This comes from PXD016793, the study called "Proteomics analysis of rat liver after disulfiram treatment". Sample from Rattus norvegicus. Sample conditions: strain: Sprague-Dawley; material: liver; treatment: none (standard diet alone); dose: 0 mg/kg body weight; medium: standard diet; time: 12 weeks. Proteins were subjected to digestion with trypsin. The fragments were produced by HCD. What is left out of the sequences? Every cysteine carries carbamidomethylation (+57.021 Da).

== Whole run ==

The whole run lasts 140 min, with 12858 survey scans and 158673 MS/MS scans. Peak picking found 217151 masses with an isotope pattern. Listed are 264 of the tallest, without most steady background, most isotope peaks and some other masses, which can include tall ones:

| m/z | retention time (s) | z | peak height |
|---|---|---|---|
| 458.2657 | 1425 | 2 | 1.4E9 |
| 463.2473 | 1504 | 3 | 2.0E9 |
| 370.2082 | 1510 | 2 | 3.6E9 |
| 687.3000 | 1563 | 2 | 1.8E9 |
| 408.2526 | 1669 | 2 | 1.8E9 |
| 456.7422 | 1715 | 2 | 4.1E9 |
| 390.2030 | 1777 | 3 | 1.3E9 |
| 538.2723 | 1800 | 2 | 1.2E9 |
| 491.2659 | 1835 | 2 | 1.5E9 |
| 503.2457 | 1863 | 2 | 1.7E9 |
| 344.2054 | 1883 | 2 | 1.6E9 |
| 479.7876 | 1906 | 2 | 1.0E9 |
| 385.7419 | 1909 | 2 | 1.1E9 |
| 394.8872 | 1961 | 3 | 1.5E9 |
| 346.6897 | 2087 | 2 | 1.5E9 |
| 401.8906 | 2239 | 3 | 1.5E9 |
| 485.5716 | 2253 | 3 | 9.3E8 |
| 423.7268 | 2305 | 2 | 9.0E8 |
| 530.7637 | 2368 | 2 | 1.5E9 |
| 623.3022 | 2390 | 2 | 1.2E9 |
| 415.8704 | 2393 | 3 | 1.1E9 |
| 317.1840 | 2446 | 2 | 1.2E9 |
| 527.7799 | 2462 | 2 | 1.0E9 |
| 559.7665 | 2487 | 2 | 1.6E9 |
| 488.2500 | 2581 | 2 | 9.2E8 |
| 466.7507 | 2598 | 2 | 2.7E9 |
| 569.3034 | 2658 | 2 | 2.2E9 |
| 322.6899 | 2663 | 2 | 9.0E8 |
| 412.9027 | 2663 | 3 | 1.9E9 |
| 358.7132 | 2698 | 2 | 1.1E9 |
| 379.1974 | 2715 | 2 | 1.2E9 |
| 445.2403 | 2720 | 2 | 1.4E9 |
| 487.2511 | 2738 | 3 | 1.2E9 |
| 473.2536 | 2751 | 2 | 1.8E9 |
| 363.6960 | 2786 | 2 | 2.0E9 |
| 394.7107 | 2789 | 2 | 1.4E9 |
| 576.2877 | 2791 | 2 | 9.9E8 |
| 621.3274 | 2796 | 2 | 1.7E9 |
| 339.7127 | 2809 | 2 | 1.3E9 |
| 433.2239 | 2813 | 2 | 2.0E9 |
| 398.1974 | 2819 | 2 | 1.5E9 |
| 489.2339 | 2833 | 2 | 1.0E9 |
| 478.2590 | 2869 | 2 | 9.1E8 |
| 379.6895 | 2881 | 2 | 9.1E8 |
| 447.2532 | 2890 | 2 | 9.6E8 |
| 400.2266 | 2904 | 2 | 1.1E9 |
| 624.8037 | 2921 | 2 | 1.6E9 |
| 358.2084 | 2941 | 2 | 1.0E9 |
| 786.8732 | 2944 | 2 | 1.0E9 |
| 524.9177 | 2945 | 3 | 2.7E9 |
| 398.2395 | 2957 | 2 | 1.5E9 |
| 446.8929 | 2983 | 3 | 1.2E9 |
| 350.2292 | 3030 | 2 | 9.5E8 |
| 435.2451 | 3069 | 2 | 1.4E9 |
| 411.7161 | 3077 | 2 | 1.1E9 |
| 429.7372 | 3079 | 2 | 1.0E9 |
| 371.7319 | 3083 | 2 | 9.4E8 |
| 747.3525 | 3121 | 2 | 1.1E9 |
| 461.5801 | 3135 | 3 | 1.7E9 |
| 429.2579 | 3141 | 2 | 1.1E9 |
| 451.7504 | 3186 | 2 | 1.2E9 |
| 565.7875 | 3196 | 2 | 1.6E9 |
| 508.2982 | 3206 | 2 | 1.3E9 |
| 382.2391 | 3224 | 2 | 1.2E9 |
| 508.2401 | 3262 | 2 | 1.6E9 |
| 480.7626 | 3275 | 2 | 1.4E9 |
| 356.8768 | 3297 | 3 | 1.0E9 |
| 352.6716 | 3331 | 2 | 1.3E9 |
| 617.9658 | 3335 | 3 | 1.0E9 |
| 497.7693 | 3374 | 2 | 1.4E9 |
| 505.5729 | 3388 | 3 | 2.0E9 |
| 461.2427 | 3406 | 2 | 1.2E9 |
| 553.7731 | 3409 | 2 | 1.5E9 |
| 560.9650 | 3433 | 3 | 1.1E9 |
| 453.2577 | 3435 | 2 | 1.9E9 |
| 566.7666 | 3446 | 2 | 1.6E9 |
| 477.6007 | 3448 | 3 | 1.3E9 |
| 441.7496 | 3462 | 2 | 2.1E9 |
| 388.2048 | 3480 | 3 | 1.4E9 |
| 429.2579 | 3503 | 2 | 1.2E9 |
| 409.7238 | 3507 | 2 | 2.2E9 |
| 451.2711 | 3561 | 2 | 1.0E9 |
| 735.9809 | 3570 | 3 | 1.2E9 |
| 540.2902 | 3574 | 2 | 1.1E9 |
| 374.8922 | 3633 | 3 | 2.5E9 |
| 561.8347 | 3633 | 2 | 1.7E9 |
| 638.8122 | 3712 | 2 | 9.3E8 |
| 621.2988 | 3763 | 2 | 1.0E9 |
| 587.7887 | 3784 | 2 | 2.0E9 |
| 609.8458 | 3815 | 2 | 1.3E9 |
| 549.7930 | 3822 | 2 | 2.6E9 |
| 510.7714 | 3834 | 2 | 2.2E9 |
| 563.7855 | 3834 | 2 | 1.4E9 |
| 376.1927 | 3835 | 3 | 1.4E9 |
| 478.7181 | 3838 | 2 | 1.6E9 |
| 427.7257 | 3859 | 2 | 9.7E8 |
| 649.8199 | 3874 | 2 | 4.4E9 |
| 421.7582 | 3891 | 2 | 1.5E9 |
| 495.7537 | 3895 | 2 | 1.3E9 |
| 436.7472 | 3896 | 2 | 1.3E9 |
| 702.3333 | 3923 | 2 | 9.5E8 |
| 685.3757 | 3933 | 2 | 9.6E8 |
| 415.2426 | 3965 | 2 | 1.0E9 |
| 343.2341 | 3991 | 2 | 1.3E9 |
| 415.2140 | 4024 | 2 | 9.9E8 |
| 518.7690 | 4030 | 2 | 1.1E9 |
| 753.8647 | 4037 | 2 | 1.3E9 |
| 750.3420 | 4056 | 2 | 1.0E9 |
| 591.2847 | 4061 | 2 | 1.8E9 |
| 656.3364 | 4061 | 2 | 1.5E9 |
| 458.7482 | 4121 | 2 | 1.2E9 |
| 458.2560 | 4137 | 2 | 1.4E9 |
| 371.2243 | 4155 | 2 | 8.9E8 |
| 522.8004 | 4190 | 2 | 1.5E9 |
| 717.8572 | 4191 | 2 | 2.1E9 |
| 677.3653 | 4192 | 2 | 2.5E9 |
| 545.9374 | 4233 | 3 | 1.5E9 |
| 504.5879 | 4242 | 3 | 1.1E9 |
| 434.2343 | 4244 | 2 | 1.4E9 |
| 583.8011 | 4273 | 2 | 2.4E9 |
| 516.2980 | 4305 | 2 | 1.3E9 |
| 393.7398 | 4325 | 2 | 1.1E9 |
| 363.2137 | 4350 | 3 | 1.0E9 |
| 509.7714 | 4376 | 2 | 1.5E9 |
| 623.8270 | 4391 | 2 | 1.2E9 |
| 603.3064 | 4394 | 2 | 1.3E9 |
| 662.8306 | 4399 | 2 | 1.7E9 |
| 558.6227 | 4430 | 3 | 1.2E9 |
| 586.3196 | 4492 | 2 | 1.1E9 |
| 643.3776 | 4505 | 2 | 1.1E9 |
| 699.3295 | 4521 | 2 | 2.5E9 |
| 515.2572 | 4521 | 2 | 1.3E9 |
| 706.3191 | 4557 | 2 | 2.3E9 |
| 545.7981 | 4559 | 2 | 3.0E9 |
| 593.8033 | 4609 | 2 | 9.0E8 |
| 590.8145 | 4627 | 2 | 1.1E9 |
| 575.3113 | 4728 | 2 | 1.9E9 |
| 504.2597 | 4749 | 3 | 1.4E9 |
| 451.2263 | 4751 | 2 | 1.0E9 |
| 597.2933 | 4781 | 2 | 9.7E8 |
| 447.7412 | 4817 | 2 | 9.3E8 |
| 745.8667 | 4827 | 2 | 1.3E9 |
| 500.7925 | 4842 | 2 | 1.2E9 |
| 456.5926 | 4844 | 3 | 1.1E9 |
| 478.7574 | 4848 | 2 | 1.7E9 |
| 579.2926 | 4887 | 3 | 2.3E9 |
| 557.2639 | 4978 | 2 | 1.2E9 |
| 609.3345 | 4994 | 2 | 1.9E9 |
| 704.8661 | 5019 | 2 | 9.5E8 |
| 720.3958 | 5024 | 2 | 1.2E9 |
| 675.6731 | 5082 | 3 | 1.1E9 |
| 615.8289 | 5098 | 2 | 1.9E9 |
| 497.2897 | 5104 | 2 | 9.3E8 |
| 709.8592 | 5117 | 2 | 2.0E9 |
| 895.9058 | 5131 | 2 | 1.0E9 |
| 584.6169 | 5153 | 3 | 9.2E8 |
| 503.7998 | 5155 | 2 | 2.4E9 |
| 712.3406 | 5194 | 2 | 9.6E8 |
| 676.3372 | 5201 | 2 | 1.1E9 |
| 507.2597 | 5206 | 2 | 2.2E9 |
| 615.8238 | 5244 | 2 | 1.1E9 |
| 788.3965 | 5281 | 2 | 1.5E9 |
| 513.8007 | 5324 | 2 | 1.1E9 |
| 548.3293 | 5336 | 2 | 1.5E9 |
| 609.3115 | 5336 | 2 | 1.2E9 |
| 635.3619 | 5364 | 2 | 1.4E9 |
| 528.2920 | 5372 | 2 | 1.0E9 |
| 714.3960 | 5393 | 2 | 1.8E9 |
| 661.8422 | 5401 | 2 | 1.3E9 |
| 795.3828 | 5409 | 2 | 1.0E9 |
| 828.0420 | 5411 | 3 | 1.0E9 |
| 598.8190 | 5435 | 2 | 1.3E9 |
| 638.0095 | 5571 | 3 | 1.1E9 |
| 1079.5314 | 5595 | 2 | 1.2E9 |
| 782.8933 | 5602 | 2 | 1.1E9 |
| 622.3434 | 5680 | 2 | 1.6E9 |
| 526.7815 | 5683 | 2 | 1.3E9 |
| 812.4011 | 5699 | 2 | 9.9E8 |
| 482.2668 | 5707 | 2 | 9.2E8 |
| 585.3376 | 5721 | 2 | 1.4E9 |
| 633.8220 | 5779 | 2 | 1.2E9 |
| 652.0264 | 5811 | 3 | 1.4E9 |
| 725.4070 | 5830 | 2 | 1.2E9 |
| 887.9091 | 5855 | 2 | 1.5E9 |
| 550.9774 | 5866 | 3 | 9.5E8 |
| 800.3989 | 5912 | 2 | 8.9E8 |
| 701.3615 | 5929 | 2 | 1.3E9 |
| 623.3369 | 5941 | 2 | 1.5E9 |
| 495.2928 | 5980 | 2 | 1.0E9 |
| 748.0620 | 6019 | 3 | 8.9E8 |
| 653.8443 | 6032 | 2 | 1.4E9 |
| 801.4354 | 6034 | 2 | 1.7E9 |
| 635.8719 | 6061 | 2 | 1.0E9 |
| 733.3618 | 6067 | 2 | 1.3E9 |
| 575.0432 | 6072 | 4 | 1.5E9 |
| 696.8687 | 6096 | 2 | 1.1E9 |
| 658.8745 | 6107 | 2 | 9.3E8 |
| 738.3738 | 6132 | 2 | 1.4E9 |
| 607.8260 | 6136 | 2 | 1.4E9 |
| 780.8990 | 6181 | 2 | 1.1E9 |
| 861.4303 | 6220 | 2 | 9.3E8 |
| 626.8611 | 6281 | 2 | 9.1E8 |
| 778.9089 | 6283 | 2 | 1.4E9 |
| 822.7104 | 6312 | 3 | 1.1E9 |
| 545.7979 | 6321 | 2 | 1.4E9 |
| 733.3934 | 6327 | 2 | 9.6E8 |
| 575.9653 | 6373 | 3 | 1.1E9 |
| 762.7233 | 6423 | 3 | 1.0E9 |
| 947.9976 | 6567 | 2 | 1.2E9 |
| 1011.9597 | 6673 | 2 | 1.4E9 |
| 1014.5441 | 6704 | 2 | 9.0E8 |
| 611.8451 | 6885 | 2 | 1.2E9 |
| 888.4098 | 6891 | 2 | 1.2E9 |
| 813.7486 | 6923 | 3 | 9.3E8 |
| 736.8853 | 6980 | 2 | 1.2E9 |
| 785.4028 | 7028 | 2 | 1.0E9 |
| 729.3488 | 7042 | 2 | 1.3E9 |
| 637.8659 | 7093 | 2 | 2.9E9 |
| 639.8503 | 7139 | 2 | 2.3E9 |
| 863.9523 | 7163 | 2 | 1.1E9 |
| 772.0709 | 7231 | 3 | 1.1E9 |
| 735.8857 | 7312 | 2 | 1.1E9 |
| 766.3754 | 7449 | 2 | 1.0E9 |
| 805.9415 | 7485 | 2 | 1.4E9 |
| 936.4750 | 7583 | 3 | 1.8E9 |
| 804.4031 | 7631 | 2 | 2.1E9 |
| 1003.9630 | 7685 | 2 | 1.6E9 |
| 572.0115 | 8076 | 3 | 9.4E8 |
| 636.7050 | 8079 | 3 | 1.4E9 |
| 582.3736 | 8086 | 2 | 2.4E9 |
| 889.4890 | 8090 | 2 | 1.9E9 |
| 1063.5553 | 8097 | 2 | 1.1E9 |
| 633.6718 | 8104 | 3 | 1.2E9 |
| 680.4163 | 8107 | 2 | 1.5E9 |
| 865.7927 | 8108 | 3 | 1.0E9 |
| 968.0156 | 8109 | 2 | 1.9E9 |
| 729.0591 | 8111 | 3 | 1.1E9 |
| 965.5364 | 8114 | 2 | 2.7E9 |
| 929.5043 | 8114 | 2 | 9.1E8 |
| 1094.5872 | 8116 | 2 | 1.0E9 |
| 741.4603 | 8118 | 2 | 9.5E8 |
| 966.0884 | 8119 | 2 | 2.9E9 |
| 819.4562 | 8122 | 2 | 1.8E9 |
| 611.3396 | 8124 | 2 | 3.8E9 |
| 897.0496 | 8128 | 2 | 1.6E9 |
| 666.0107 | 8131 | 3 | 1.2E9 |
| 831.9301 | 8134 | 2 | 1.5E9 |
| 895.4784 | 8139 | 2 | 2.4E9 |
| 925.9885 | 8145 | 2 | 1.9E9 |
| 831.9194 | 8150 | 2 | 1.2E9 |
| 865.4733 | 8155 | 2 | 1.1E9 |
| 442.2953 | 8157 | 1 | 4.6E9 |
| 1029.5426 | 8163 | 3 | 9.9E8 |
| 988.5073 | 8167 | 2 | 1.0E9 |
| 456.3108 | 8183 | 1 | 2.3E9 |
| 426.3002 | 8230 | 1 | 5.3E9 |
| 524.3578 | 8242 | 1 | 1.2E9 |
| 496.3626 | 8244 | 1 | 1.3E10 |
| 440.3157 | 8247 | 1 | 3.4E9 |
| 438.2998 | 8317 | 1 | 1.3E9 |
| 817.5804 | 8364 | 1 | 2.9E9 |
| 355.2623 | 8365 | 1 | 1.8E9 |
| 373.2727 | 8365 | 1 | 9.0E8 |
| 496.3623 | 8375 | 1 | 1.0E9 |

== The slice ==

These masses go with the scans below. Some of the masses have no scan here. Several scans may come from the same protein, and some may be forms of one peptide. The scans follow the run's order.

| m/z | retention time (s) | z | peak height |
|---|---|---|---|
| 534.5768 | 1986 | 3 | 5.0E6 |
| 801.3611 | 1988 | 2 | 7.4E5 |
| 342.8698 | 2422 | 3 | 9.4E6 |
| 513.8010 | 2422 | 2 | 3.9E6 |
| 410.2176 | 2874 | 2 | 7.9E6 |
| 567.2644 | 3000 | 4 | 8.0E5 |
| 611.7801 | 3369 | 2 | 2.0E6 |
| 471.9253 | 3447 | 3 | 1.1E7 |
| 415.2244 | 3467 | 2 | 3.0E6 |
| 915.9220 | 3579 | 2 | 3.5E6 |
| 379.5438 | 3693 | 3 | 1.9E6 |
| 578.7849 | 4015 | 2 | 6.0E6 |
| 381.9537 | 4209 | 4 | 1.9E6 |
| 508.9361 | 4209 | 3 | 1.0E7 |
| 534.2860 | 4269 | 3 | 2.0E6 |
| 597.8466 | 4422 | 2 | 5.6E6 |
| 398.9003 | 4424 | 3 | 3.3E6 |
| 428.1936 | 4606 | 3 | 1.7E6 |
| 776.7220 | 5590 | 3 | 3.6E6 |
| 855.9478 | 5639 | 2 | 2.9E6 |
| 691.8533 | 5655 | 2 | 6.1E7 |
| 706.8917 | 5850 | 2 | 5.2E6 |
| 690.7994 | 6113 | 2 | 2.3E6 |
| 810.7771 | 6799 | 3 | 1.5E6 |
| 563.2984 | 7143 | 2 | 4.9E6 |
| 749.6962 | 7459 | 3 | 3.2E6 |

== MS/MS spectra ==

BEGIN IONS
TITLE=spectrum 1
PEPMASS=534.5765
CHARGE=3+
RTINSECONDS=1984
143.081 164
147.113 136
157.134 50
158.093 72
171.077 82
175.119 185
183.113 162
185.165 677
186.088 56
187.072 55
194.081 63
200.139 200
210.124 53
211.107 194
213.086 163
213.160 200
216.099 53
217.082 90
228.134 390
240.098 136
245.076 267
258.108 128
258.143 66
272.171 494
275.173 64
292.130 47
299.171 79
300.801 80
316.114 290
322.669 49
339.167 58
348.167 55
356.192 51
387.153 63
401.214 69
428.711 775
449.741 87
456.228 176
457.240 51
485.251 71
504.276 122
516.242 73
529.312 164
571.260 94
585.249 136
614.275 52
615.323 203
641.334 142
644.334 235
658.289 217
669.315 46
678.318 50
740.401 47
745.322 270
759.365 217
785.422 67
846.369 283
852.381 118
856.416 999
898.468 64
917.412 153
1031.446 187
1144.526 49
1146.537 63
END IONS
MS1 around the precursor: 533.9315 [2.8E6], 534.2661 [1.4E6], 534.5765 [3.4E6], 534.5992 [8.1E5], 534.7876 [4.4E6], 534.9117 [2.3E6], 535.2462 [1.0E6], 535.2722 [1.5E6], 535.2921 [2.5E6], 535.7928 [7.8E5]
Fragment matches:
ion	m/z
b2	143.08
y1-NH3	158.09
y1	175.12
b3-H2O	240.10
b3	258.11
internal ALN	299.17
internal ADE	316.11
b4	387.15
y4	456.23
y5	571.26
y6	658.29
y7	745.32
y8	846.37
y9	917.41
b11	1031.45
y11	1144.53
Sequence: AADEALNATSSN(deam)GSHR, 99%

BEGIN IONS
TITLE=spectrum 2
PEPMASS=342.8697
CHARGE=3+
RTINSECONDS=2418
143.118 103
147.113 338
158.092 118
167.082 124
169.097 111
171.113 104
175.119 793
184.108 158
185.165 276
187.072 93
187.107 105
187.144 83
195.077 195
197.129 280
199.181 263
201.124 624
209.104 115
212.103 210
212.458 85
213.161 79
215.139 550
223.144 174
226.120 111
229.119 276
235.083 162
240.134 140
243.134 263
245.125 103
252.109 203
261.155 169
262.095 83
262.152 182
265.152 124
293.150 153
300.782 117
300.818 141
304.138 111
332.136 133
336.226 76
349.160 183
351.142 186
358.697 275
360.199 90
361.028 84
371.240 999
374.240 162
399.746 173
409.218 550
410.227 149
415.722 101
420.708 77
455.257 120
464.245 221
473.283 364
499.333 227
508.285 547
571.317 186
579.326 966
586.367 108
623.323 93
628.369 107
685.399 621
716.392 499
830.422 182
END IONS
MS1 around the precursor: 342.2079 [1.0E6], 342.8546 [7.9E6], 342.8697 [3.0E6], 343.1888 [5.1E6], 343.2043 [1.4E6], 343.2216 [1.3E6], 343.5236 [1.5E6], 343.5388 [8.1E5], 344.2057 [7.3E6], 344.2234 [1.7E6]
Fragment matches:
ion	m/z
y1-NH3	158.09
y1	175.12
a2	201.12
b2	229.12
y3	371.24
y7 2+	399.75
y8-H2O 2+	455.26
y4	499.33
y6	685.40
Sequence: VELGEKPVR, 99%

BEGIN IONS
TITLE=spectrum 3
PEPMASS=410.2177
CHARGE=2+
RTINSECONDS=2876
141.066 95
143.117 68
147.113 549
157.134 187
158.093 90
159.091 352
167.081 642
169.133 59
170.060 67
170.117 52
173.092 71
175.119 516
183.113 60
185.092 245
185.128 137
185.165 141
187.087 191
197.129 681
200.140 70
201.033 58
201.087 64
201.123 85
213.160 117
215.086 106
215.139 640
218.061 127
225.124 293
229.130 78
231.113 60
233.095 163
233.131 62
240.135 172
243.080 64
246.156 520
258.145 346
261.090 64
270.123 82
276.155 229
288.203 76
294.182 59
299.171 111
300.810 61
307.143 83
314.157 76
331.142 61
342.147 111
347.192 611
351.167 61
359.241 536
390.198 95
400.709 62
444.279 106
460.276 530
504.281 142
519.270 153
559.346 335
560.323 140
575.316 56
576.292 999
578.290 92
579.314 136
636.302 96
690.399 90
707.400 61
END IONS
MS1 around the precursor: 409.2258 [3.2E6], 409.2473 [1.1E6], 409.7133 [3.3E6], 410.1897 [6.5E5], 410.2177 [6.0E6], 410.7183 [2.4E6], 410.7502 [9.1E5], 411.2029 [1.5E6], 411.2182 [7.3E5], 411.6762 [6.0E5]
Fragment matches:
ion	m/z
y1	147.11
a2	233.10
b2-H2O	243.08
y2-H2O	258.15
b2	261.09
y2	276.16
b3-H2O	342.15
y3	347.19
y4	460.28
y5	559.35
Sequence: EMVLAEK, 99%

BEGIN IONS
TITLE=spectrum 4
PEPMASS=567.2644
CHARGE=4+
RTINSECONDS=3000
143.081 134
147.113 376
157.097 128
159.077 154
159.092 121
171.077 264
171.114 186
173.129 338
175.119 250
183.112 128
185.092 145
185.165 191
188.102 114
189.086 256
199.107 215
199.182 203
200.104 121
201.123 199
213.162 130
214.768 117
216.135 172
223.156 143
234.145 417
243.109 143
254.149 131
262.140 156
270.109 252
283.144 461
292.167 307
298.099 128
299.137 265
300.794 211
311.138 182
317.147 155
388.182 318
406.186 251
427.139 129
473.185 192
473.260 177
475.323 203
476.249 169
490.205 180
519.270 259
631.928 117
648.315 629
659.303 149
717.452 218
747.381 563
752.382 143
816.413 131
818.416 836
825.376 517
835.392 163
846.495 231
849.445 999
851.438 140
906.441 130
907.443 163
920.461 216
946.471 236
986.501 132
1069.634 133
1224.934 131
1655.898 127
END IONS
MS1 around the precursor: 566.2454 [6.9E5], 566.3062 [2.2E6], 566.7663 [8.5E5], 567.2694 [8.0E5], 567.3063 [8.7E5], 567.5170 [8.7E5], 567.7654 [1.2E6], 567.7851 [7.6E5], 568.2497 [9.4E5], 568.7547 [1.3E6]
Fragment matches:
ion	m/z
y1	147.11
y2-H2O	216.14
y2	234.15
b2	292.17
y4	476.25
y6	752.38
y7	849.45
y8	986.50
Sequence: YKPTCNQVECHPYLNQSK, 90%
Likely interfering peptide: STQAVELACR (2+), giving y1 175.12, b2 189.09, b3 317.15, b4 388.18, y3 406.19, y4 519.27, y5 648.32, y6 747.38, y7 818.42

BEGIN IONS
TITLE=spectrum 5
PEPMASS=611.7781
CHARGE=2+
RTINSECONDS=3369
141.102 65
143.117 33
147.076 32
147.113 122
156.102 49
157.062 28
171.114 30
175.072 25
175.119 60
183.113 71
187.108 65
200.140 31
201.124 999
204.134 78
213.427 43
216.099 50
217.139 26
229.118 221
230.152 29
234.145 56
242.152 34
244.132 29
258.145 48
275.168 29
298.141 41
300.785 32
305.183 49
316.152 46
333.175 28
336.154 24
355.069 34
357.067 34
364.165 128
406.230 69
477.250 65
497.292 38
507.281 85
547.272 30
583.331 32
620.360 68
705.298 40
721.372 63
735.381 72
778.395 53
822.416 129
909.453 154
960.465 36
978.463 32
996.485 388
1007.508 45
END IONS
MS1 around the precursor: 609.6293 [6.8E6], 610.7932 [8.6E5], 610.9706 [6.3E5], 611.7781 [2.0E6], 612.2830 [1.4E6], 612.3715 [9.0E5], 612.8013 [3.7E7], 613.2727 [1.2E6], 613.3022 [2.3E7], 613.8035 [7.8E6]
Fragment matches:
ion	m/z
y1	147.11
y2-NH3	187.11
y2	204.13
a3	216.10
y3	364.17
y4	477.25
y6	721.37
y7	778.40
Sequence: EGGSNGPFLCGK, 85%

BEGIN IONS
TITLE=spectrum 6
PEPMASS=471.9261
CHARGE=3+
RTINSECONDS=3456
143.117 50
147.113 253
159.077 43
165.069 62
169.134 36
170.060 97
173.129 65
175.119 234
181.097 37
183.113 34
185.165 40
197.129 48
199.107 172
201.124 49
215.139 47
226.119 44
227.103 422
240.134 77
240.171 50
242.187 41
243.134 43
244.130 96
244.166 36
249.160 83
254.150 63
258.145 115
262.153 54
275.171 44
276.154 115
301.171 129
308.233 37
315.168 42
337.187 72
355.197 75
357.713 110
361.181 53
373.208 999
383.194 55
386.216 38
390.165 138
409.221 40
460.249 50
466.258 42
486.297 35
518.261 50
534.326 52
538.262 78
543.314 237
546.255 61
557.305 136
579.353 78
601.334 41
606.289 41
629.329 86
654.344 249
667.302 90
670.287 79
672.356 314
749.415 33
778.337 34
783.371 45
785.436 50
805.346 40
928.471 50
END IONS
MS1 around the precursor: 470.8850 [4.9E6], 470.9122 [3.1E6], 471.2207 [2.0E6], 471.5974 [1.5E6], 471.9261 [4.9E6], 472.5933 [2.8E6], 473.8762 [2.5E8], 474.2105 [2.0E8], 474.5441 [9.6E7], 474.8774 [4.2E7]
Fragment matches:
ion	m/z
y1	147.11
a2	215.14
b2	243.13
y2-H2O	258.15
y2	276.15
a5	601.33
b5	629.33
y6-H2O	654.34
y6	672.36
y7	785.44
Sequence: LEWLSLLPDAEK, 90%

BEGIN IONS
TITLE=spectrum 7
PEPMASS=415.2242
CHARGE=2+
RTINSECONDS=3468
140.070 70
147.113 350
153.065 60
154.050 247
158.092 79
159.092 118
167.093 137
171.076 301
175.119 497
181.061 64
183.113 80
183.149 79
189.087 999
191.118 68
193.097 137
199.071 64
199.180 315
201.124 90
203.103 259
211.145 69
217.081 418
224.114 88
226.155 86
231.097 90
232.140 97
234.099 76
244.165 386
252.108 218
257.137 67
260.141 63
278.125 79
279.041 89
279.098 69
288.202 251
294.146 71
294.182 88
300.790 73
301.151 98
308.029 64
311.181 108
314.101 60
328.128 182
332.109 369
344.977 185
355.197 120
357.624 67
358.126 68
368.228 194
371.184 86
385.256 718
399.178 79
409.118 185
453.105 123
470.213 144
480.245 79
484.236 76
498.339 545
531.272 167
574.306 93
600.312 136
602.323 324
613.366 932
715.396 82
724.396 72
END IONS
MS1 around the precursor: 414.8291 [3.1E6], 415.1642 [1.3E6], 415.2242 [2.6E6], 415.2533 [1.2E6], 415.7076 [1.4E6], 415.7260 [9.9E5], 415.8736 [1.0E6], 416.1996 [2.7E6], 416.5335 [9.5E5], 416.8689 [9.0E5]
Fragment matches:
ion	m/z
y1-NH3	158.09
y1	175.12
internal LP-CO	183.15
a2	189.09
b2-H2O	199.07
internal LP	211.15
b2	217.08
y2	288.20
b3-H2O	314.10
b3	332.11
y3-NH3	368.23
y3	385.26
y4	498.34
y5	613.37
y6-H2O	724.40
Sequence: SEDLPLR, 99%

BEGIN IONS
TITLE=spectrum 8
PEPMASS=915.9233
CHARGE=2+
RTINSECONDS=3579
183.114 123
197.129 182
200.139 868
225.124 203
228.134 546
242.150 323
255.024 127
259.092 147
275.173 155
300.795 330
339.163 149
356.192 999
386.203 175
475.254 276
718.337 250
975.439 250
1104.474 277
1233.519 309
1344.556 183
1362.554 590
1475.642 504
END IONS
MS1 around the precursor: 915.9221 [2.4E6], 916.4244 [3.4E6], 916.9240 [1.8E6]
Fragment matches:
ion	m/z
a2	200.14
b2	228.13
internal LQ	242.15
internal EE	259.09
y2	275.17
b3-NH3	339.16
b3	356.19
y3-H2O	386.20
y4	475.25
y6	718.34
y8	975.44
y9	1104.47
y10	1233.52
y11-H2O	1344.56
y11	1362.55
y12	1475.64
Sequence: NLQLEEEEQNEAEQK, 99%

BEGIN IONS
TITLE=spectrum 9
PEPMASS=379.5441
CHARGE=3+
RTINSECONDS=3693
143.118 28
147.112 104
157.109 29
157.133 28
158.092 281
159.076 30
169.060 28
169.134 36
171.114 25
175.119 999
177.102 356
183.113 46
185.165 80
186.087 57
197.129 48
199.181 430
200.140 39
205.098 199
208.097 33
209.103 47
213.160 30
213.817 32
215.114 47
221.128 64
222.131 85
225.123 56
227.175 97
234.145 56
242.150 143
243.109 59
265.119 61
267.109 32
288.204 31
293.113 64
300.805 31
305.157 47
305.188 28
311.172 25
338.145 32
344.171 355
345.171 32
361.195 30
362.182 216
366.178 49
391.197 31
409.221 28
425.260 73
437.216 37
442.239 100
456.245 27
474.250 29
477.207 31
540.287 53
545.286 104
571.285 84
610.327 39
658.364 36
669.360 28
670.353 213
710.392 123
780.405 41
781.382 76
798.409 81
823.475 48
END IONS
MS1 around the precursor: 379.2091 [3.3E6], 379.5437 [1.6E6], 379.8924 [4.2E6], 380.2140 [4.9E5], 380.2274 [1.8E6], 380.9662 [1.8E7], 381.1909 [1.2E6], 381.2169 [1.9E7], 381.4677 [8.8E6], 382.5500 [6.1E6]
Fragment matches:
ion	m/z
y1-H2O	157.11
a3	158.09
y1	175.12
b3	186.09
internal GGQ	243.11
y2	288.20
internal LDH	366.18
b5-H2O	409.22
y3	425.26
y4	540.29
y6	710.39
y7	823.48
Sequence: AGGQLGLDHLR, 99%

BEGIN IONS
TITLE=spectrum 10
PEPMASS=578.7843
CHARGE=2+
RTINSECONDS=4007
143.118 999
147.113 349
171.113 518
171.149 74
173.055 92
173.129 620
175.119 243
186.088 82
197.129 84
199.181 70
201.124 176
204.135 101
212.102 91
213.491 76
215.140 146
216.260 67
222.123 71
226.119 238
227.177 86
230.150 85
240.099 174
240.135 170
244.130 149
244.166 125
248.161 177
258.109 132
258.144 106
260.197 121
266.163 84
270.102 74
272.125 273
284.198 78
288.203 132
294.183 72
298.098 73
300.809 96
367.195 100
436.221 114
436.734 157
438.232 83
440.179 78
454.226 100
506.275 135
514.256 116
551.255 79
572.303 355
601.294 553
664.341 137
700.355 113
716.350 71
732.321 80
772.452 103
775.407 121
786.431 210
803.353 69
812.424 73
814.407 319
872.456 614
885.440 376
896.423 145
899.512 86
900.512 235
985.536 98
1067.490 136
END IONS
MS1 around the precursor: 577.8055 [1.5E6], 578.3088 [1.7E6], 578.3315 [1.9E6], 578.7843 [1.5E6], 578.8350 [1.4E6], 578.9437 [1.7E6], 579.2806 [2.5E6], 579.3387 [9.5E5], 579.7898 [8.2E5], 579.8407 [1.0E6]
Fragment matches: no assignments
Sequence: no confident match
Seems to contain ions of: AVIPSHLAYGK (2+), giving y1 147.11, b2 171.11, y2 204.14, b3 284.20, y3 367.20, y4 438.23, y7 775.41, y8 872.46

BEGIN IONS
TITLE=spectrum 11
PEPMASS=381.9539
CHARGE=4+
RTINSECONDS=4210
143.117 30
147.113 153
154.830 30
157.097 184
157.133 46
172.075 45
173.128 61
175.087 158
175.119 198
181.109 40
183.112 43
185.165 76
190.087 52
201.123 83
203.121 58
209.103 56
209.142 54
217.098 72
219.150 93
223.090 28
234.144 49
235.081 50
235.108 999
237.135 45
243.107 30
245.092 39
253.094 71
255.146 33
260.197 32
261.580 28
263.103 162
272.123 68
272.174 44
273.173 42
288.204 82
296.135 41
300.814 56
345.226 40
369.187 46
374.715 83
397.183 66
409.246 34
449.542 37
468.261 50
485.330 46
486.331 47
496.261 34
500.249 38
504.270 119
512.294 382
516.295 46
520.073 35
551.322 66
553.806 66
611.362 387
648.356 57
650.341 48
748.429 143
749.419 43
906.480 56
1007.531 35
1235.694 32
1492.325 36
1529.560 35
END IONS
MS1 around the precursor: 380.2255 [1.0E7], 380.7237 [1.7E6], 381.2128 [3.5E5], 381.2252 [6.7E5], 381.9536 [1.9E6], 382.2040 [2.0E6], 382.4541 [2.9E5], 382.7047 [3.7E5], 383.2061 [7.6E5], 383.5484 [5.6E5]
Fragment matches:
ion	m/z
b2	157.10
y1	175.12
b3	272.12
y2	288.20
internal SAH	296.14
y6 2+	374.72
internal TSAH	397.18
b5-H2O	500.25
y9 2+	504.27
y4	512.29
y10 2+	553.81
y5	611.36
y6	748.43
y8	906.48
y9	1007.53
Sequence: GVDFVTSAHVSHLR, 99%

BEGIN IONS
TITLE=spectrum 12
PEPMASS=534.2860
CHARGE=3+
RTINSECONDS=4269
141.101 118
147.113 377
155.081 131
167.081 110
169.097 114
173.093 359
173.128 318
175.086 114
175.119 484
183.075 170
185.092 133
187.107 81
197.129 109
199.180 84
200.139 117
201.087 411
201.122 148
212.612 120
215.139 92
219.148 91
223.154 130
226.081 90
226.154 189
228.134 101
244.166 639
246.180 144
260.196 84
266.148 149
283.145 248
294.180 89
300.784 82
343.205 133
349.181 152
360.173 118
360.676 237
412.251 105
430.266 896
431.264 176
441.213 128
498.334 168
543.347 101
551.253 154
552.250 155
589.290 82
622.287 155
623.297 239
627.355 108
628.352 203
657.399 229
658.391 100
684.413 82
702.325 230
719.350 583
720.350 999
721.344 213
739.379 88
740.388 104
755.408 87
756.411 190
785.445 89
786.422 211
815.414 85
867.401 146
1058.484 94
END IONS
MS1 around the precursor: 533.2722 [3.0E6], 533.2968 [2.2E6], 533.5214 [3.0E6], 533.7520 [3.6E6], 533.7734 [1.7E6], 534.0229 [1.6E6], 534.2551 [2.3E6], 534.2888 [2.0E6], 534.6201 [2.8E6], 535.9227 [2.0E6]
Fragment matches:
ion	m/z
y1	147.11
y2	246.18
y4-H2O	412.25
y4	430.27
y5	543.35
y6	657.40
b6	702.33
b13-NH3 2+	719.35
y7	786.42
b7	815.41
b9	1058.48
Sequence: VKEEESLENIPSVK, 99%

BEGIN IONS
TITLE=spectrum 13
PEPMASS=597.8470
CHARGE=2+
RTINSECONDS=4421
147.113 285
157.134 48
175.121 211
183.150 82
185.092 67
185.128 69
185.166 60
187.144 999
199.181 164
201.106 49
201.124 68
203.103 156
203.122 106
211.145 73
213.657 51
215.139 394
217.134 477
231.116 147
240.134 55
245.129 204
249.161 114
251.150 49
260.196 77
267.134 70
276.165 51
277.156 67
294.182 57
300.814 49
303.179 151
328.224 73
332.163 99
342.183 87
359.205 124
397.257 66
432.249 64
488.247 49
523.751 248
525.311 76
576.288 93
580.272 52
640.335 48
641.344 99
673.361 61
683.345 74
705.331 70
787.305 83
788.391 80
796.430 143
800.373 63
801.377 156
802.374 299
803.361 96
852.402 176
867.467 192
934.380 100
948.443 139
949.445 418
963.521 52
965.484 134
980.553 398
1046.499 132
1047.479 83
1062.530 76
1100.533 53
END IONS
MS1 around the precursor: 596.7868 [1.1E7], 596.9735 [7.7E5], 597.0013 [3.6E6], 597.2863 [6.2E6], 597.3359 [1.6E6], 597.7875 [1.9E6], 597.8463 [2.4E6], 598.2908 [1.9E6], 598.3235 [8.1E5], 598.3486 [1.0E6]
Fragment matches:
ion	m/z
y1	147.11
a2	187.14
b2	215.14
b3	328.22
y4	432.25
y6	683.35
y7	796.43
y8	867.47
y9-NH3	963.52
y9	980.55
Sequence: TILALNHGLDK, 99%

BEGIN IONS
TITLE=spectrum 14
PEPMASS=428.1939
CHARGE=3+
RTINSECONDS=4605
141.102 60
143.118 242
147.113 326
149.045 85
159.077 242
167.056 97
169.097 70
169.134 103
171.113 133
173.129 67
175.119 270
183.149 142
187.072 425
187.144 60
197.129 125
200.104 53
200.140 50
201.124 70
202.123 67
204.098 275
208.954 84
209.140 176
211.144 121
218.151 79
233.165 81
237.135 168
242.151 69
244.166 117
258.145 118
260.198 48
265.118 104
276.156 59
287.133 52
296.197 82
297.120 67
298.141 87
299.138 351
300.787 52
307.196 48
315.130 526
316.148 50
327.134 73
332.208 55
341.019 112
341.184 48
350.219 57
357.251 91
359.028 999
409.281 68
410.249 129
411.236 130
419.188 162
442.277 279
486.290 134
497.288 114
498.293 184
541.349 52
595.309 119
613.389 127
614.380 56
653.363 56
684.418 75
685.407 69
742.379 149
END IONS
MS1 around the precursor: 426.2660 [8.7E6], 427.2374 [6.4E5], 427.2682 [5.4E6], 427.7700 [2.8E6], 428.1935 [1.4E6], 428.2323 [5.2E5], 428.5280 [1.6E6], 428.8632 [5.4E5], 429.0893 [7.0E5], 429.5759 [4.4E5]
Fragment matches: no assignments
Sequence: none found

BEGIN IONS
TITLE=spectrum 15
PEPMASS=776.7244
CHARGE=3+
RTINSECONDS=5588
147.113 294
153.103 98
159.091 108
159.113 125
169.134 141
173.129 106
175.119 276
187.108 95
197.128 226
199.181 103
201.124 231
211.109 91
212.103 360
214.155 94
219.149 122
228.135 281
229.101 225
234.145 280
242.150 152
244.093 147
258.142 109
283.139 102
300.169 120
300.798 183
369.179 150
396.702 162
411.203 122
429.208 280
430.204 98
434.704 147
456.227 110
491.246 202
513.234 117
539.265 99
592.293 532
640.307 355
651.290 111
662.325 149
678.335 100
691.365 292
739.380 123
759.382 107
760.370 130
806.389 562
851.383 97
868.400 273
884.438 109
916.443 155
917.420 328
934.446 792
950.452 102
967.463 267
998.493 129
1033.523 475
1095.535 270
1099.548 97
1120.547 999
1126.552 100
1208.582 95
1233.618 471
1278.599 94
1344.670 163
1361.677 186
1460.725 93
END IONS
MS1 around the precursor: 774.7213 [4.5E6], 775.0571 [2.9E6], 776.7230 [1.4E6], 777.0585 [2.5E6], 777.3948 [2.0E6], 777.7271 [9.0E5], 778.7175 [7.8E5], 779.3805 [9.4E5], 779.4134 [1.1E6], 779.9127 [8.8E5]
Fragment matches:
ion	m/z
y1	147.11
internal SV-CO	159.11
internal LS-CO	173.13
internal SV	187.11
internal LS	201.12
internal PN	212.10
internal QL-CO	214.16
internal VQ	228.14
internal PM	229.10
y2	234.15
internal QL	242.15
internal QD	244.09
b3-NH3	283.14
b3	300.17
b7 2+	369.18
b4-H2O	411.20
b4	429.21
b8 2+	434.70
internal PMVQ	456.23
y4	491.25
b10-H2O 2+	539.27
y5	592.29
b6	640.31
y6	691.37
y7	806.39
b8-NH3	851.38
b8	868.40
y8-H2O	916.44
y8-NH3	917.42
y8	934.45
b9-NH3	950.45
b9	967.46
y9	1033.52
b10	1095.54
y10	1120.55
y11	1233.62
b12-NH3	1278.60
y12-NH3	1344.67
y12	1361.68
Sequence: GNKEPNPMVQLSVQDVTQESK, 99%

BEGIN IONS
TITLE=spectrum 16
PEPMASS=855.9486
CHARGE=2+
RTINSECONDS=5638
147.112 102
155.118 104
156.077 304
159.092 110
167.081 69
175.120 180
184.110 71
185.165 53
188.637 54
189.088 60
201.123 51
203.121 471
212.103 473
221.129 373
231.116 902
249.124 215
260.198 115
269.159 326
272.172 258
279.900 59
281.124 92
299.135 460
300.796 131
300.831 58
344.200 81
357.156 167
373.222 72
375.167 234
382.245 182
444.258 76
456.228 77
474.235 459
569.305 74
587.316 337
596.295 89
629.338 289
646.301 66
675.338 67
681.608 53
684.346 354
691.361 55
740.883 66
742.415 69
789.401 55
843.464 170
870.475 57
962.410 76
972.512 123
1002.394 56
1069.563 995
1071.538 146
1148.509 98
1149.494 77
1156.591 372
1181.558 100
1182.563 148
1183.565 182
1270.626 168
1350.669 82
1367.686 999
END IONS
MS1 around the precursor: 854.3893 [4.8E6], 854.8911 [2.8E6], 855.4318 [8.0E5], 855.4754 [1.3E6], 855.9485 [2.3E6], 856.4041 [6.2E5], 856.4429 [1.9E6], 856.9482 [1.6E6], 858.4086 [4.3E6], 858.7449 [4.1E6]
Fragment matches:
ion	m/z
y1	175.12
internal PN-CO	184.11
a2	203.12
internal PN	212.10
b2	231.12
y2	272.17
internal PNS-H2O	281.12
internal PNS	299.14
b3	344.20
y3	373.22
y4	444.26
internal MLPN	456.23
y6	629.34
y13-H2O 2+	675.34
y13 2+	684.35
y14 2+	740.88
y7	742.42
y8	843.46
y9	972.51
y10	1069.56
y11	1156.59
y12	1270.63
y13-NH3	1350.67
y13	1367.69
Sequence: VMLPNSPETLGQATPR, 99%

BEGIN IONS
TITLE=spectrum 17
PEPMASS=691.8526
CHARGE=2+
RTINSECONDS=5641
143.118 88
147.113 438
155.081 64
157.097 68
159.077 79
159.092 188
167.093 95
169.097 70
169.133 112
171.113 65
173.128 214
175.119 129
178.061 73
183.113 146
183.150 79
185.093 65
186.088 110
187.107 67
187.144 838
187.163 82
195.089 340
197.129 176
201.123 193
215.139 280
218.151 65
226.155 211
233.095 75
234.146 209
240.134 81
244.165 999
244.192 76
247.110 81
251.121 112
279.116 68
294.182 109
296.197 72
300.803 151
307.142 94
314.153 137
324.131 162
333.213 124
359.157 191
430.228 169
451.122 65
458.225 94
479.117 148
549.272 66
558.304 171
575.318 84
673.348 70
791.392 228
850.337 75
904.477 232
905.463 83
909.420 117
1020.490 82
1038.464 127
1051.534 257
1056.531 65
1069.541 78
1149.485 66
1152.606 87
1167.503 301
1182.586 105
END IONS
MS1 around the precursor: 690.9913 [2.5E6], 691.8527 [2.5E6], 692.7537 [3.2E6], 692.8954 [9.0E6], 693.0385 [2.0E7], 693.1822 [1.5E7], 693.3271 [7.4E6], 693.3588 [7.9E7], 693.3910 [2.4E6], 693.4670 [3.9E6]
Fragment matches:
ion	m/z
y1	147.11
a2	173.13
b2-H2O	183.11
b2	201.12
b3-H2O	314.15
y5	575.32
y7	791.39
y8	904.48
y9	1051.53
y10	1182.59
Sequence: VTMFLTDSNNIK, 99%

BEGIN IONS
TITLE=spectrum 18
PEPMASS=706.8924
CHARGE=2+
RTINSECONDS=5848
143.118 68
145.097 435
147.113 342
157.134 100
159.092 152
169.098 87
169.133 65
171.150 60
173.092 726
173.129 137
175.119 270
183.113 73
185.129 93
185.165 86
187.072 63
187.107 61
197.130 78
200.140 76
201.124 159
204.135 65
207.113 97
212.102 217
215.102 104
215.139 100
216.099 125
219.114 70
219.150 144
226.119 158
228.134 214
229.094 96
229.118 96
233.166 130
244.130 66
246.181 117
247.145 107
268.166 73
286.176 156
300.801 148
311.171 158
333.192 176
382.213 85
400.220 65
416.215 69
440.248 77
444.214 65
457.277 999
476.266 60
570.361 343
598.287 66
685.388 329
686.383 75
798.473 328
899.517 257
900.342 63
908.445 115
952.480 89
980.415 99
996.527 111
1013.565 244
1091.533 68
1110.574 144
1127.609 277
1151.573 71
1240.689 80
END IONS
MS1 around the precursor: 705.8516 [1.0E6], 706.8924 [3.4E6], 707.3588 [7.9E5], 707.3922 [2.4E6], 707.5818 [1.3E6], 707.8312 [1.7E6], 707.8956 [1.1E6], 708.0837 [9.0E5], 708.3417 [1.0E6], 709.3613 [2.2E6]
Fragment matches:
ion	m/z
a2	145.10
y1	147.11
internal AL-CO	157.13
b2	173.09
internal AL	185.13
internal TL-H2O	197.13
internal LN-CO	200.14
internal LD-CO	201.12
internal PN	212.10
internal TL	215.14
internal NT	216.10
internal LN	228.13
internal NN	229.09
internal LD	229.12
y2	246.18
b3-H2O	268.17
b3	286.18
internal PNV	311.17
b4	400.22
y4-NH3	440.25
y4	457.28
y5	570.36
b6-NH3	598.29
y6	685.39
y7	798.47
y8	899.52
y9	1013.57
y10-NH3	1110.57
y10	1127.61
y11	1240.69
Sequence: TALNNTLDLPNVK, 99%

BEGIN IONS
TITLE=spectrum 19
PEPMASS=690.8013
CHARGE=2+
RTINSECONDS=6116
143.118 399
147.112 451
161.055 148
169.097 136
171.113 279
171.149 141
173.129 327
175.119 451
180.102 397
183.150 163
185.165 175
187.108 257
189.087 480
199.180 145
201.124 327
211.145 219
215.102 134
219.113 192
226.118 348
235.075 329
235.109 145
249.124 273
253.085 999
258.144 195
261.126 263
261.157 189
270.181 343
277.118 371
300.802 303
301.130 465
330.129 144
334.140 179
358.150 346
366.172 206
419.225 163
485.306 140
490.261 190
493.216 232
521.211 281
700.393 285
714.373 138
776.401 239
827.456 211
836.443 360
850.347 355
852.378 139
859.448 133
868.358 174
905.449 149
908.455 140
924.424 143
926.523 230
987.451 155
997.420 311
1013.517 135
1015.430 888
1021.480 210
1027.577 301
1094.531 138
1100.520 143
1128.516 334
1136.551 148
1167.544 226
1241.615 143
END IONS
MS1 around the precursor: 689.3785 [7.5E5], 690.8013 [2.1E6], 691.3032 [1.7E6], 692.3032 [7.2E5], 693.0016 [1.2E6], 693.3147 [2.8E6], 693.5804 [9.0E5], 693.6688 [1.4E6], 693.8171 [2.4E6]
Fragment matches:
ion	m/z
y2-CH4SO	189.09
y2-H2O	235.08
y2	253.09
b2	301.13
b3	358.15
y3	366.17
a4	493.22
b4	521.21
b7-H2O	850.35
b7	868.36
b8-H2O	997.42
b8	1015.43
a9	1100.52
b9	1128.52
Sequence: YHGYPYSFLM(ox)S, 99%

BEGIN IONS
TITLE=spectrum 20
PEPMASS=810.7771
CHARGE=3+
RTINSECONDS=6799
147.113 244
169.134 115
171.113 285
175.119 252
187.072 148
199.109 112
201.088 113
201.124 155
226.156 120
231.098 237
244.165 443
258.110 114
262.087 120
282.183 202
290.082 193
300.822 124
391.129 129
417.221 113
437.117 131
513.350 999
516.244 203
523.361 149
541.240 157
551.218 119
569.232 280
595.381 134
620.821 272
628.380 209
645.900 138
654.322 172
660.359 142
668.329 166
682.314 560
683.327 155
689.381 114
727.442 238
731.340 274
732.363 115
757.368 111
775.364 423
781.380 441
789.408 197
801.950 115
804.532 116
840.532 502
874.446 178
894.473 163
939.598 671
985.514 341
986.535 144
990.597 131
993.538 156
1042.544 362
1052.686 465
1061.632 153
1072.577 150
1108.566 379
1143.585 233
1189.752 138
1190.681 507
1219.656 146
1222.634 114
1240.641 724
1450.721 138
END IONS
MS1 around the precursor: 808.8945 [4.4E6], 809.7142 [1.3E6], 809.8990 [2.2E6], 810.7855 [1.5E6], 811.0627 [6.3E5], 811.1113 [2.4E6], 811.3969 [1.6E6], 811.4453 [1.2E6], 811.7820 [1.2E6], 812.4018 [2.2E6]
Fragment matches:
ion	m/z
y1	147.11
y2-H2O	226.16
y2	244.17
internal GEA	258.11
internal PLA	282.18
b5	523.36
y12 2+	620.82
y6	660.36
y7	789.41
b8	804.53
y9	985.51
b10	990.60
y10	1042.54
b11	1061.63
y11	1143.59
b12	1190.68
y12-H2O	1222.63
y12	1240.64
Sequence: KLPLAPALGEAEPTGPVETSDLPK, 99%

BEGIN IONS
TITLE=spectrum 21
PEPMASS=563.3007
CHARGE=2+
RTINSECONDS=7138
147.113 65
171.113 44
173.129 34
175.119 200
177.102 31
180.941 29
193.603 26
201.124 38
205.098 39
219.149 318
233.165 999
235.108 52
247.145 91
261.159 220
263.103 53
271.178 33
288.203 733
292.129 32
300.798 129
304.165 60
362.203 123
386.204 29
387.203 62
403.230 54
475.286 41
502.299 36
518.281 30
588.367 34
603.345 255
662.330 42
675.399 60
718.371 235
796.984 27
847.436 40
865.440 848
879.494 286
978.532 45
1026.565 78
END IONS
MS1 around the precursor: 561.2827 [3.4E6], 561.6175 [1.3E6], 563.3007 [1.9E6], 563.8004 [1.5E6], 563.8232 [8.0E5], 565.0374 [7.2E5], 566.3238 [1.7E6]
Fragment matches:
ion	m/z
internal TV-CO	173.13
y1	175.12
internal TV	201.12
a2	233.17
internal FD-CO	235.11
b2	261.16
internal FD	263.10
y2-NH3	271.18
y2	288.20
y3-NH3	386.20
y3	403.23
y4	502.30
y5	603.35
y6	718.37
y7-H2O	847.44
y7	865.44
y8	978.53
Sequence: FIFDTVDIR, 99%
Likely interfering peptide: VFGFSLITNK (2+), giving y1 147.11, b2 247.15, b3 304.17, y3 362.20, y4 475.29, y5 588.37, y6 675.40, y8 879.49, y9 1026.57

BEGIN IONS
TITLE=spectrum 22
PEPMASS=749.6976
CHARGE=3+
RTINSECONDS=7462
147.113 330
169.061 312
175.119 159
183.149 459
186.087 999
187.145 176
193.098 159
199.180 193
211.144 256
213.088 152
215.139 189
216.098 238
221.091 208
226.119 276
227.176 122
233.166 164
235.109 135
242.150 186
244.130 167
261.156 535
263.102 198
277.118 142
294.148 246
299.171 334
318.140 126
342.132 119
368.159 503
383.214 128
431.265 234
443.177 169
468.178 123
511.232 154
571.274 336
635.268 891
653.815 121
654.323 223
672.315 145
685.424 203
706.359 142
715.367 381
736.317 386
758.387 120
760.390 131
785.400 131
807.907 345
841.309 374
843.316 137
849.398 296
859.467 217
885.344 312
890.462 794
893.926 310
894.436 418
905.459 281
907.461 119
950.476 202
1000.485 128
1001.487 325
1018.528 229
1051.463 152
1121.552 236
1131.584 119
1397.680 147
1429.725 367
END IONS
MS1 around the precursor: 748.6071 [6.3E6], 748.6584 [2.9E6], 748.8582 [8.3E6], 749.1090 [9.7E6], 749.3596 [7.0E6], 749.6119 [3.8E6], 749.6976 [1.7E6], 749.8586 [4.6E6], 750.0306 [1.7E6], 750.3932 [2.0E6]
Fragment matches:
ion	m/z
y1	147.11
y2-NH3	277.12
y2	294.15
y5 2+	318.14
y5-CH4SO	571.27
y5	635.27
y6-CH4SO	672.32
y6	736.32
b6	760.39
y7-CH4SO	785.40
y7	849.40
b7	859.47
b9	1121.55
b11	1397.68
Sequence: IKENFQVFDFELTPEDM(ox)K picked at isotope +1, 90%

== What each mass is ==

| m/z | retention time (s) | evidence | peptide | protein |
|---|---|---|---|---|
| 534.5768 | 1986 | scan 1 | AADEALNATSSN(deam)GSHR | Stim1 |
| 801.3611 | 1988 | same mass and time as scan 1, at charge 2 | AADEALNATSSN(deam)GSHR | Stim1 |
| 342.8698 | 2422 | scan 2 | VELGEKPVR | Esyt1 |
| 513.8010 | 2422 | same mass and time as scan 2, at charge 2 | VELGEKPVR | Esyt1 |
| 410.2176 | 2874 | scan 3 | EMVLAEK | Dolichyl-diphosphooligosaccharide--protein glycosyltransferase subunit MAGT1 (A6IV36) |
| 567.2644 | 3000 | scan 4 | YKPTCNQVECHPYLNQSK | Akr1c15 |
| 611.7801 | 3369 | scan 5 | EGGSNGPFLCGK | Galns |
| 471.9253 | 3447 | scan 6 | LEWLSLLPDAEK | Esyt1 |
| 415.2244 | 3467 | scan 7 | SEDLPLR | Esyt1 |
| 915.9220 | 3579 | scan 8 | NLQLEEEEQNEAEQK | Nub1 |
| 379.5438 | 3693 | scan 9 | AGGQLGLDHLR | Rab3gap1 |
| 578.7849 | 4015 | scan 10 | unknown | - |
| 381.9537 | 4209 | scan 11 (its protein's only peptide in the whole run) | GVDFVTSAHVSHLR | Tmem53 (rests on one peptide) |
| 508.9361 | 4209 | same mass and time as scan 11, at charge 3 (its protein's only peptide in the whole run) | GVDFVTSAHVSHLR | Tmem53 (rests on one peptide) |
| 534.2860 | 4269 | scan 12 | VKEEESLENIPSVK | Rab3gap1 |
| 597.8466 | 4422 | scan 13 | TILALNHGLDK | Stim1 |
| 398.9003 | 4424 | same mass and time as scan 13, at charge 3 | TILALNHGLDK | Stim1 |
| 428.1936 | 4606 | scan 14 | unknown | - |
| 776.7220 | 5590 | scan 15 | GNKEPNPMVQLSVQDVTQESK | Esyt1 |
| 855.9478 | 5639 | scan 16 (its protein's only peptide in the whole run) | VMLPNSPETLGQATPR | Eef1d (rests on one peptide) |
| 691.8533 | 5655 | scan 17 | VTMFLTDSNNIK | Kars1 |
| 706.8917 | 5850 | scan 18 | TALNNTLDLPNVK | Washc5 |
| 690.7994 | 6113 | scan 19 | YHGYPYSFLM(ox)S | Dolichyl-diphosphooligosaccharide--protein glycosyltransferase subunit MAGT1 (A6IV36) |
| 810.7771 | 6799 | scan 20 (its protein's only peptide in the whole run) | KLPLAPALGEAEPTGPVETSDLPK | Ccnk (rests on one peptide) |
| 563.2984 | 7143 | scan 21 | FIFDTVDIR | Akr1c15 |
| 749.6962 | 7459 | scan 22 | IKENFQVFDFELTPEDM(ox)K picked at isotope +1 | Akr1c15 |

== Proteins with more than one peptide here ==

- Scans 1 and 13: 2 peptides of Stromal interaction molecule 1 (Stim1, P84903). These scans cover residues 543-558 and 582-592 of its 685 residues.
- Scans 2, 6, 7 and 15: 4 peptides of Extended synaptotagmin-1 (Esyt1, Q9Z1X1). These scans cover residues 176-184, 438-449, 487-507 and 796-802 of its 1088 residues.
- Scans 3 and 19: 2 peptides of Dolichyl-diphosphooligosaccharide--protein glycosyltransferase subunit MAGT1 (rCG_38031, A6IV36). These scans cover residues 67-73 and 358-368 of its 368 residues.
- Scans 4, 21 and 22: 3 peptides of Aldo-keto reductase family 1 member C15 (Akr1c15, D3ZF77). These scans cover residues 138-146, 185-202 and 278-295 of its 324 residues.
- Scans 9 and 12: 2 peptides of Rab3 GTPase-activating protein catalytic subunit (Fragments) (Rab3gap1, P69735). These scans cover residues 346-356 and 586-599 of its 775 residues.